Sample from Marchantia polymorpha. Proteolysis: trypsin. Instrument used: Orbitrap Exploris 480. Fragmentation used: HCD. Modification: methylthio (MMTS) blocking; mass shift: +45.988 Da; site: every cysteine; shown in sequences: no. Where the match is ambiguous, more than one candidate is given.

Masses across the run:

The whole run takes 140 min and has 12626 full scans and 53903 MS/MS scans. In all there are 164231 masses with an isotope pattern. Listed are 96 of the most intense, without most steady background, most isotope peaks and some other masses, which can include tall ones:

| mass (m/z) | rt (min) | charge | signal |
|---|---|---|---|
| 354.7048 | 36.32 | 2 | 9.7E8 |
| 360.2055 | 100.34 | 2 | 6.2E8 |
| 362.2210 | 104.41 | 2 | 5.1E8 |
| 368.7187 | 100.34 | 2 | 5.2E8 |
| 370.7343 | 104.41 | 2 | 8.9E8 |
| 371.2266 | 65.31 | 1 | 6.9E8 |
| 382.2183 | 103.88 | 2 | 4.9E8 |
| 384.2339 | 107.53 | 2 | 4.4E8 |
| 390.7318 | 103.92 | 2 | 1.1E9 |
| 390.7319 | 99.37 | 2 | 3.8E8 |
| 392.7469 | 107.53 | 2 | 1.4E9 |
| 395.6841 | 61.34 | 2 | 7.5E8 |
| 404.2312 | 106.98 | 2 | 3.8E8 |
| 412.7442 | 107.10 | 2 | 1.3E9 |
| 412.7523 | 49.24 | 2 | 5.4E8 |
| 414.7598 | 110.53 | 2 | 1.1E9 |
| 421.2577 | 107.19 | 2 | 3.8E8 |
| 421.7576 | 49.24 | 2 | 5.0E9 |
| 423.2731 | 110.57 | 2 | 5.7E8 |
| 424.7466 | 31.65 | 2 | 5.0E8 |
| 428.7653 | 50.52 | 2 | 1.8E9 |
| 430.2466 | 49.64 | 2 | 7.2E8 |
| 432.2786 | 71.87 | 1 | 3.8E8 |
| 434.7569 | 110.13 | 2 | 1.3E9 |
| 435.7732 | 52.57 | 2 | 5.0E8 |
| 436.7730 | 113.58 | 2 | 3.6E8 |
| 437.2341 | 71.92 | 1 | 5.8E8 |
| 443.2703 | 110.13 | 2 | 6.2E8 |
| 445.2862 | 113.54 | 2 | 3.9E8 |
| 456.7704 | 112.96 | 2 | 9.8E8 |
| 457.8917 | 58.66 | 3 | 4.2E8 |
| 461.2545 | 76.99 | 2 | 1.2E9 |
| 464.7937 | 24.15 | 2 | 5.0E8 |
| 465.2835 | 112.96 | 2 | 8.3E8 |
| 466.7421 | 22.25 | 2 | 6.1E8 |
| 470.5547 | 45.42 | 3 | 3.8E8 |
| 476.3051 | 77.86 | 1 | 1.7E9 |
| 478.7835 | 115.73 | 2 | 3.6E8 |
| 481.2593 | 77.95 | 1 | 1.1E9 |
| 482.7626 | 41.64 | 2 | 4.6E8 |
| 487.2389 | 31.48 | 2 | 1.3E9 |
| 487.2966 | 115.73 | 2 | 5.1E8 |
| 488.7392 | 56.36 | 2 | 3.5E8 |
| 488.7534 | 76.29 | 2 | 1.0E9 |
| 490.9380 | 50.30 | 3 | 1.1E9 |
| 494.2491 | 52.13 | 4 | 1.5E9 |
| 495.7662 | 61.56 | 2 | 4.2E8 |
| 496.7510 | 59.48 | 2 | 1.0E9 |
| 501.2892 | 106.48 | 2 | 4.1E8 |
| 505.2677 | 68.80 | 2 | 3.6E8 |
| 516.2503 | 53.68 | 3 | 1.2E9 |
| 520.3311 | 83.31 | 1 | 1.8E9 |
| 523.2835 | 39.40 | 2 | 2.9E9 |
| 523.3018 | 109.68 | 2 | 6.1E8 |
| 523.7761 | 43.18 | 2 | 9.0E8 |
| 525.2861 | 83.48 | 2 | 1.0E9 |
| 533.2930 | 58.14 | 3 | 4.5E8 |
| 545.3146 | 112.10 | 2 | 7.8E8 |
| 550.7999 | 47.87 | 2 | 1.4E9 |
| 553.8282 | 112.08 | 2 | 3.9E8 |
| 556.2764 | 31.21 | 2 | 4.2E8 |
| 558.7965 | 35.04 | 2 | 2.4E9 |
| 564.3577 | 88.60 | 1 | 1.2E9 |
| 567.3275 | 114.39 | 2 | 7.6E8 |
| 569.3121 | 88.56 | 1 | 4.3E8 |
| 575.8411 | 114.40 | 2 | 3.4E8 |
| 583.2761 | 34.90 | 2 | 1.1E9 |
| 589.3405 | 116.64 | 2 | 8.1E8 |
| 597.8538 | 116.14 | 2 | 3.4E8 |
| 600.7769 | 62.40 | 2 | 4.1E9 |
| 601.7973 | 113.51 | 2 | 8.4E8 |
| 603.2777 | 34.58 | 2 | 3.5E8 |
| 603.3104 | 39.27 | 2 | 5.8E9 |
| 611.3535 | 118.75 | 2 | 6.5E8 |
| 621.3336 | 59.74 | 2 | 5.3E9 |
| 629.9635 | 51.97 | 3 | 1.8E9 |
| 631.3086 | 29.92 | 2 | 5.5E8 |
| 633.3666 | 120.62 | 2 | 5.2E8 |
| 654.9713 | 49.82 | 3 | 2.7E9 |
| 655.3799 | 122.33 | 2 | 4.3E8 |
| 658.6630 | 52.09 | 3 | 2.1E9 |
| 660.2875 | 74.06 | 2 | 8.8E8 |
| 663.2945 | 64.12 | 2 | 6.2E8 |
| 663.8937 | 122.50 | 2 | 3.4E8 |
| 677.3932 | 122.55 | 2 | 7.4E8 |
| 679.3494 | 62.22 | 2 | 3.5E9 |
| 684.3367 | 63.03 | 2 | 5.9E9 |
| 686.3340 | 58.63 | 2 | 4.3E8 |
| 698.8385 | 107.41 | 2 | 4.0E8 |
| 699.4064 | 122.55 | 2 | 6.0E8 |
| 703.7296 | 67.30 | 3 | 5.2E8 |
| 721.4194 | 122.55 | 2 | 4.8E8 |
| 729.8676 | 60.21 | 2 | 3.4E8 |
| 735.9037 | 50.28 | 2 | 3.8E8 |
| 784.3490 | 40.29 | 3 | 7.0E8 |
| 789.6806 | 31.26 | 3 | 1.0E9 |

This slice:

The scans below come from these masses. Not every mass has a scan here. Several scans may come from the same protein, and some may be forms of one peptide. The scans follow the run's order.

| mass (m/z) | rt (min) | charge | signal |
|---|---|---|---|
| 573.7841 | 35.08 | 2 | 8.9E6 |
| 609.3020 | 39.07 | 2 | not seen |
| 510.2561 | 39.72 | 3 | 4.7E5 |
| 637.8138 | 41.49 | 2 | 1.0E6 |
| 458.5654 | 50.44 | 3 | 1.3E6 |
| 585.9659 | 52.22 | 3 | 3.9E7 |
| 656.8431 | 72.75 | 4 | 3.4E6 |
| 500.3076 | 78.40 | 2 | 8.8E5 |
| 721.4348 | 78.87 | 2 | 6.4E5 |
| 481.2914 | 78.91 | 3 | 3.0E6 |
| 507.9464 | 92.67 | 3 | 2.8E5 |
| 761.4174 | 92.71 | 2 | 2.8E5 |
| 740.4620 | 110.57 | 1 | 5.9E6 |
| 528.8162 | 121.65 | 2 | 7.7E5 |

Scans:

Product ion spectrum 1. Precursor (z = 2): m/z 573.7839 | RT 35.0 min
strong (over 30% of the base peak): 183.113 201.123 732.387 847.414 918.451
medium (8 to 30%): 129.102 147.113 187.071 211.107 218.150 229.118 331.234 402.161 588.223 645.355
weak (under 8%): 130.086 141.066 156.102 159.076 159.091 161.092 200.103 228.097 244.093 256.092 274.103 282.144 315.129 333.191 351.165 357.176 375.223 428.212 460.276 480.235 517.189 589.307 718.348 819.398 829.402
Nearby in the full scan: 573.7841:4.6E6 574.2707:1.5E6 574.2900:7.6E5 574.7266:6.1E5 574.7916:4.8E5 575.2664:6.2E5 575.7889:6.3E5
Candidate peptides: {"EVADSANEIAK": "very high, 99%"}
Peaks accounted for:
ion	m/z
a2	201.123
y9	918.451
y7	732.387
y8	847.414
b2	229.118
y1	147.113
y6	645.355
y2	218.150
b2-H2O	211.107
AD internal	187.071
y3	331.234
y1-H2O	129.102
SANE internal	402.161
NE internal	244.093
y1-NH3	130.086
b3-H2O	282.144
ANE internal	315.129
SA internal	159.076
y4	460.276
SA-H2O internal	141.066
ADS-H2O internal	256.092
ADS internal	274.103
NEI internal	357.176
y8-H2O	829.402
ANEI internal	428.212

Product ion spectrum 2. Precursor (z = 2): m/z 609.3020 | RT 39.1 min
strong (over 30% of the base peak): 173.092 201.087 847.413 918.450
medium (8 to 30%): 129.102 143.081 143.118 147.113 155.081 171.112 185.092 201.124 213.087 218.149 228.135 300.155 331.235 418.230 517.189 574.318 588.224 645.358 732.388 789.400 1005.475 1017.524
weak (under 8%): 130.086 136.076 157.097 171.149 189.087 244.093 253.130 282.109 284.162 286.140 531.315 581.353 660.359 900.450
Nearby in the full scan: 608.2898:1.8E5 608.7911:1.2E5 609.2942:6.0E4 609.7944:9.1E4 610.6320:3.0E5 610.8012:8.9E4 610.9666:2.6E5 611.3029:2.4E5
Compared with scan 1, the neutral mass is about 71.04 Da heavier. Shared peaks include scan 1's y1, y2, y3, y6, y7, y8 and y9. Moved by the same mass: that scan's b2 to 300.155 (b3 here).
Candidate peptides: {"AEVADSANEIAK": "very high, 99%"}
Peaks accounted for:
ion	m/z
b2	201.087
a2	173.092
y9	918.450
y8	847.413
VA-CO internal	143.118
y7	732.388
b3	300.155
y2	218.149
VA internal	171.112
y10	1017.524
y1	147.113
y1-H2O	129.102
y5	574.318
y3	331.235
y2-NH3	201.124
y6	645.358
y1-NH3	130.086
NE internal	244.093
VAD internal	286.140

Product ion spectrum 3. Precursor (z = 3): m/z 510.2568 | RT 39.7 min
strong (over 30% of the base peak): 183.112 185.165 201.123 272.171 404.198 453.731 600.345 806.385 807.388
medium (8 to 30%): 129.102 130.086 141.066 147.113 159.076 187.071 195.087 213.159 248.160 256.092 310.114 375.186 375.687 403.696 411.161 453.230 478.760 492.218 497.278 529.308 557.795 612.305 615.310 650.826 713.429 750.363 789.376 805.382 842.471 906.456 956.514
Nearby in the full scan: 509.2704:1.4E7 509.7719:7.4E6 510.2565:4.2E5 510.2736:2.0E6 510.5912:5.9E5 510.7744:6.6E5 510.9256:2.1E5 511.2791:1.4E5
Compared with scan 1, this peptide measures about 382.20 Da heavier. Shifted by that mass: scan 1's y1 to 529.308 (y4 here), y2 to 600.345 (y5 here), y3 to 713.429 (y6 here), y4 to 842.471 (y7 here).
Candidate peptides: {"EVADSANEIAKEPR": "very high, 99%"}
Peaks accounted for:
ion	m/z
a2	201.123
y2	272.171
y5	600.345
y6	713.429
y10²⁺	557.795
y8	956.514
y11²⁺	615.310
y12²⁺	650.826
y7	842.471
y4	529.308
y8²⁺	478.760

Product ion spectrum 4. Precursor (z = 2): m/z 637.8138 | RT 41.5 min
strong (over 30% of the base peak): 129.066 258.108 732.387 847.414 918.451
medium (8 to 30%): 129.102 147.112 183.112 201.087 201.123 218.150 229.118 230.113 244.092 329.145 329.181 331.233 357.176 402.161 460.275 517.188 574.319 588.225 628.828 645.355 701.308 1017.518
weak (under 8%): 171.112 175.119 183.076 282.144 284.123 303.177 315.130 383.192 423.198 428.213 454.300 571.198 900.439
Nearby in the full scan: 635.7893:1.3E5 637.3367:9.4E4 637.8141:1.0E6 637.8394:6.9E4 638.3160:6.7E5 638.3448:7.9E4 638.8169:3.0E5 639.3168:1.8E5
Against scan 2, the neutral mass is about 57.02 Da heavier. Recurring here: scan 2's y2, y3, y5, y6, y7, y8, y9 and y10. Shifted by that mass: scan 2's b2 to 258.108 (b3 here), b3 to 357.176 (b4 here).
Candidate peptides: {"GAEVADSANEIAK": "very high, 99%"}
Peaks accounted for:
ion	m/z
y9	918.451
b3	258.108
b2	129.066
y8	847.414
y7	732.387
y2-NH3	201.123
y10	1017.518
b4	357.176
y2	218.150
y6	645.355
y3	331.233
y1	147.112
NE internal	244.092
y5	574.319
a4	329.181
y1-H2O	129.102
EV internal	229.118
AE internal	201.087
a3	230.113
SANE internal	402.161
b8	701.308
y4	460.275
b5	428.213
VA internal	171.112
AE-H2O internal	183.076
ANE internal	315.130
y9-H2O	900.439

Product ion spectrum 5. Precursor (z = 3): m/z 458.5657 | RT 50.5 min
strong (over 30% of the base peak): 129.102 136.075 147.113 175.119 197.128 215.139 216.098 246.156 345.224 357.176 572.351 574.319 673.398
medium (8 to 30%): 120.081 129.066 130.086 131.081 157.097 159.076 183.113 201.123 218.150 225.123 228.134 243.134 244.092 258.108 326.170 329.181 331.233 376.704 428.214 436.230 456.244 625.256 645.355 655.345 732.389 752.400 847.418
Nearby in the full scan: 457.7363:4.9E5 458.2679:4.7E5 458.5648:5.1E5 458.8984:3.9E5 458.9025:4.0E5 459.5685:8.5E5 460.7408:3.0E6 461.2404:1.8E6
Compared with scan 4, the neutral mass is about 99.06 Da heavier. Shared peaks include scan 4's y1, y2, y3, y5, y6, y7 and y8. Moved by the same mass: that scan's b2 to 228.134 (b3 here), b3 to 357.176 (b4 here), b4 to 456.244 (b5 here).
Candidate peptides: {"VGAEVADSANEIAK": "very high, 99%"}
Peaks accounted for:
ion	m/z
b4	357.176
a2	129.102
y5	574.319
y1	147.113
y2	218.150
GAE internal	258.108
a4	329.181
y6	645.355
b3	228.134
y1-NH3	130.086
y7	732.389
b2	157.097
b5	456.244
y8	847.418
y3	331.233
y2-NH3	201.123
ANEI internal	428.214

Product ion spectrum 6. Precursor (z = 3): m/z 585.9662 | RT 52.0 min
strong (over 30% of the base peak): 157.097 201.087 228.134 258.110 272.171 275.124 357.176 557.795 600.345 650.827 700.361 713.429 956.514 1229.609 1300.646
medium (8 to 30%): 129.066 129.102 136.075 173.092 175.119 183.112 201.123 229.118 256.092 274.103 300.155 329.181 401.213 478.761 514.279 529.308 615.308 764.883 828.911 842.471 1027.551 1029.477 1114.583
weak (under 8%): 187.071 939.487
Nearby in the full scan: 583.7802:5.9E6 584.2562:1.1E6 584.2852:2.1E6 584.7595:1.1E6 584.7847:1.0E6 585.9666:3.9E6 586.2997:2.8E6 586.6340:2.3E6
Compared with scan 3, this peptide measures about 227.13 Da heavier. The peaks in common include scan 3's y5, y6, y7, y8, y8²⁺, y10²⁺, y11²⁺ and y12²⁺.
Candidate peptides: {"VGAEVADSANEIAKEPR": "very high, 99%"}
Peaks accounted for:
ion	m/z
y2	272.171
b2	157.097
y12²⁺	650.827
y5	600.345
y8	956.514
y6	713.429
b4	357.176
GAE internal	258.110
b3	228.134
y12	1300.646
AE internal	201.087
y11	1229.609
y13²⁺	700.361
y10²⁺	557.795
y11²⁺	615.308
GA internal	129.066
y10	1114.583
y7	842.471
y4	529.308
a4	329.181
y3	401.213
y9	1027.551
y16²⁺	828.911
EV-CO internal	201.123
a2	129.102
AE-CO internal	173.092
AEV internal	300.155
y14²⁺	764.883
ADS internal	274.103
ADS-H2O internal	256.092
y1	175.119
y9²⁺	514.279
EV internal	229.118
y8²⁺	478.761
AD internal	187.071
y8-NH3	939.487

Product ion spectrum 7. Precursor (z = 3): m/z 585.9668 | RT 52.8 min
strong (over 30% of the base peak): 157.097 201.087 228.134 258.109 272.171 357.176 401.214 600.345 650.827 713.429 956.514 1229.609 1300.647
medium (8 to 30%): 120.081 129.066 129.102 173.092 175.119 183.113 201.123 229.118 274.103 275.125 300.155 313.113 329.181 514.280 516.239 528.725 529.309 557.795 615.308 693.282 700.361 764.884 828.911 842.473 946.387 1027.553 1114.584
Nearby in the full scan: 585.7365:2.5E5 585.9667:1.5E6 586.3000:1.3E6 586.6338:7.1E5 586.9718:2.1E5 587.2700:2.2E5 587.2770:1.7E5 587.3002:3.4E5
The same precursor as scan 6. Recurring here: that scan's y10²⁺, y11, y11²⁺, y12, y12²⁺, y13²⁺, y14²⁺ and y16²⁺.
Candidate peptides: {"VGAEVADSANEIAKEPR": "very high, 99%"}
Peaks accounted for:
ion	m/z
y2	272.171
y3	401.214
b2	157.097
y12²⁺	650.827
y5	600.345
GAE internal	258.109
b4	357.176
y12	1300.647
y6	713.429
b3	228.134
y8	956.514
y11	1229.609
AE internal	201.087
y11²⁺	615.308
y13²⁺	700.361
y10²⁺	557.795
y10	1114.584
GA internal	129.066
a2	129.102
y7	842.473
y1	175.119
y9	1027.553
a4	329.181
y4	529.309
y16²⁺	828.911
AE-CO internal	173.092
EV-CO internal	201.123
y9²⁺	514.280
EV internal	229.118
AEV internal	300.155
y14²⁺	764.884
ADS internal	274.103

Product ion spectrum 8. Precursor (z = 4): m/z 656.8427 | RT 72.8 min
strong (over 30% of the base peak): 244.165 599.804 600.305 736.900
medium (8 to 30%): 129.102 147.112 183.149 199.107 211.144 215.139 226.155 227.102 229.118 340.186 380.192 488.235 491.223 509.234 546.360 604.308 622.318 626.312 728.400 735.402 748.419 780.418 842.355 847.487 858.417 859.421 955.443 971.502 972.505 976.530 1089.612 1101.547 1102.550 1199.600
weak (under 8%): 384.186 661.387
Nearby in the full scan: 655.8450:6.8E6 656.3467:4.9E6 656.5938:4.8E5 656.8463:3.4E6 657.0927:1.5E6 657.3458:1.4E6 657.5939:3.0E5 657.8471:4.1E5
Candidate peptides: {"ELHELLTNNSPGTQLEVSDGTLKK with an M+1 precursor": "moderate, 80%", "ELHELLTNN(deam)SPGTQLEVSDGTLKK": "very low, 5%"}
Peaks accounted for (top candidate):
ion	m/z
y14²⁺	736.900
b5	622.318
y7	748.419
y1-H2O	129.102
b6	735.402
y9	976.530
y8	847.487
b4	509.234
y5	546.360
y10	1089.612
y1	147.112
b3	380.192
b5-H2O	604.308
b4-H2O	491.223
a2	215.139
PGTQLE internal	626.312
y15²⁺	780.418
PGTQ internal	384.186
y6	661.387

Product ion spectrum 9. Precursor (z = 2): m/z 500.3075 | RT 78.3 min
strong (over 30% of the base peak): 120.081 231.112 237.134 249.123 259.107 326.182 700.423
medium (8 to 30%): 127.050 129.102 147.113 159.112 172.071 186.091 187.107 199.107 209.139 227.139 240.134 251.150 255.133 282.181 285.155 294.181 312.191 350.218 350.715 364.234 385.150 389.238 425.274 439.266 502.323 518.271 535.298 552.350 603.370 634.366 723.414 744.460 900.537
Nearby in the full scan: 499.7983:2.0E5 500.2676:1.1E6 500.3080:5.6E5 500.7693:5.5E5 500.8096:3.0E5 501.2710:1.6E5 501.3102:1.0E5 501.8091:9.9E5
Candidate peptides: {"VSIPTILEK": "very high, 99%"}
Peaks accounted for:
ion	m/z
y6	700.423
b2	187.107
IPT internal	312.191
y6²⁺	350.715
y3	389.238
y1	147.113
a2	159.112
IPTI internal	425.274
IPT-H2O internal	294.181
y8	900.537
y1-H2O	129.102
b3-H2O	282.181
y5	603.370
y4	502.323

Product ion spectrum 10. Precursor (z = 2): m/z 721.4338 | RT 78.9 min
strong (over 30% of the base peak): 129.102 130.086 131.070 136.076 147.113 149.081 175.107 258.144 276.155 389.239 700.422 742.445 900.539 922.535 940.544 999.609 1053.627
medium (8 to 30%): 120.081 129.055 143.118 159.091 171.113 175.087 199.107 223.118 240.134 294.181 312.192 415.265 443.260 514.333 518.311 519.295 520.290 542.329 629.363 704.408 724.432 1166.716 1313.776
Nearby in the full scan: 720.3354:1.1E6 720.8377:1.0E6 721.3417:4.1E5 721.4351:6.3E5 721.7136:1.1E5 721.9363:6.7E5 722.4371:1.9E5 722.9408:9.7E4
Against scan 9, the neutral mass is about 442.25 Da heavier. Shared peaks include scan 9's y1, y3, y6 and y8. Shifted by that mass: that scan's b2 to 629.363 (b7 here).
Candidate peptides: {"KGSGLVSIPTILEK": "very high, 99%"}
Peaks accounted for:
ion	m/z
y6	700.422
y1-H2O	129.102
b8	742.445
y1	147.113
b10	940.544
b11	1053.627
y2	276.155
y2-H2O	258.144
y3	389.239
y8	900.539
y1-NH3	130.086
b10-H2O	922.535
y9	999.609
b6	542.329
GL internal	171.113
a6	514.333
b7	629.363
b12	1166.716
a5	415.265
IPT-H2O internal	294.181
y13	1313.776
IPT internal	312.192
PT internal	199.107
b5	443.260
b8-H2O	724.432
b11-H2O²⁺	518.311
GL-CO internal	143.118

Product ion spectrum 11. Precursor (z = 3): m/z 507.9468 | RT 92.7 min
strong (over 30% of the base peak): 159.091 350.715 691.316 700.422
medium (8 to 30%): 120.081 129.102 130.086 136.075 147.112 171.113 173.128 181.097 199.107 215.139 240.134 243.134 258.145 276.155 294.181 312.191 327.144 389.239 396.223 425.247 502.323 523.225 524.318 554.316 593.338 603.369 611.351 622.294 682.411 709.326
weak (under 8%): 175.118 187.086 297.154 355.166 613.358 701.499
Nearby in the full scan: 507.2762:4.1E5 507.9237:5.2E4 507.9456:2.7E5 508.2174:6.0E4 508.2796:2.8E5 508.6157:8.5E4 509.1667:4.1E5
Compared with scan 10, the neutral mass is about 79.97 Da heavier. Shared peaks include that scan's y1, y2, y3 and y6. Moved by the same mass: scan 10's b5 to 523.225, b6 to 622.294, b7 to 709.326.
Candidate peptides: {"KGS(ph)GLVSIPTILEK": "high, 95%"}
Peaks accounted for:
ion	m/z
y6	700.422
y6²⁺	350.715
b7-H2O	691.316
IPT internal	312.191
b7	709.326
b5	523.225
b7-H3PO4	611.351
y5	603.369
y1-H2O	129.102
y3	389.239
PT internal	199.107
b6	622.294
IPT-H2O internal	294.181
y1	147.112
GL internal	171.113
PTILE internal	554.316
y4	502.323
y2	276.155
PT-H2O internal	181.097
b6-H3PO4	524.318
b5-H3PO4	425.247
TI internal	215.139
y1-NH3	130.086
LE internal	243.134
y2-H2O	258.145
y6-H2O	682.411
b7²⁺	355.166

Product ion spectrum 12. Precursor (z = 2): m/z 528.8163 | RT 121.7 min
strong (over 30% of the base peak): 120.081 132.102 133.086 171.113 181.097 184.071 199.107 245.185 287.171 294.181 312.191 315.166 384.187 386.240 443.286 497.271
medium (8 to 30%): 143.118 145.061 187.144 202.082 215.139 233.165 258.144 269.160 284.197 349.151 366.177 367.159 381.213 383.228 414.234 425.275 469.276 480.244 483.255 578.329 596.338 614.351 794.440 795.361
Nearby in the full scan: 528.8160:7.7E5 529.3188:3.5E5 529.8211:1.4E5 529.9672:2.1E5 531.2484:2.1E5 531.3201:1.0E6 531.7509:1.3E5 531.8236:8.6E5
Candidate peptides: {"GSGLVSIPTIL": "very high, 99%"}
Peaks accounted for:
ion	m/z
y1	132.102
y4	443.286
PT internal	199.107
PT-H2O internal	181.097
a4	287.171
y2	245.185
IPT-H2O internal	294.181
b4	315.166
b3-H2O	184.071
IPT internal	312.191
GL internal	171.113
a5	386.240
b7-H2O	596.338
TI internal	215.139
y4-H2O	425.275
b5	414.234
GL-CO internal	143.118
b3	202.082
TI-CO internal	187.144
b7	614.351
b2	145.061
b9-H2O	794.440
b6-H2O	483.255
SGL internal	258.144

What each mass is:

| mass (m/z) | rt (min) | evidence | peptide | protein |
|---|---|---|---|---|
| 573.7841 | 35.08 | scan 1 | EVADSANEIAK | Uncharacterized protein (A0A176WCI0) |
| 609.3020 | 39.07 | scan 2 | AEVADSANEIAK | Uncharacterized protein (A0A176WCI0) |
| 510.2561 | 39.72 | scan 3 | EVADSANEIAKEPR | Uncharacterized protein (A0A176WCI0) |
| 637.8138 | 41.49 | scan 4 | GAEVADSANEIAK | Uncharacterized protein (A0A176WCI0) |
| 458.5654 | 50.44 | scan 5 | VGAEVADSANEIAK | Uncharacterized protein (A0A176WCI0) |
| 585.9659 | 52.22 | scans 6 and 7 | VGAEVADSANEIAKEPR | Uncharacterized protein (A0A176WCI0) |
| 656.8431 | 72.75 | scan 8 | ELHELLTNNSPGTQLEVSDGTLKK with an M+1 precursor (modification uncertain) | Uncharacterized protein (A0A176WCI0) |
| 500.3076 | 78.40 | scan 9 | VSIPTILEK | Uncharacterized protein (A0A176WCI0) |
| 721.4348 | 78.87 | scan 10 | KGSGLVSIPTILEK | Uncharacterized protein (A0A176WCI0) |
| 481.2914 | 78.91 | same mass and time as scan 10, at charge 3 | KGSGLVSIPTILEK | Uncharacterized protein (A0A176WCI0) |
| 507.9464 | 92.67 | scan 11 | KGS(ph)GLVSIPTILEK | Uncharacterized protein (A0A176WCI0) |
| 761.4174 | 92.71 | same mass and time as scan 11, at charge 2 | KGS(ph)GLVSIPTILEK | Uncharacterized protein (A0A176WCI0) |
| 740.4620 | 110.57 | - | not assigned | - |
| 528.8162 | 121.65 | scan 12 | GSGLVSIPTIL | Uncharacterized protein (A0A176WCI0) |

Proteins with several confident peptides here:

- Scans 1, 2, 3, 4, 5, 6, 7, 8, 9, 10, 11 and 12: 10 peptides of Uncharacterized protein (AXG93_773s1860, A0A176WCI0). These scans cover residues 49-103 of its 400 residues.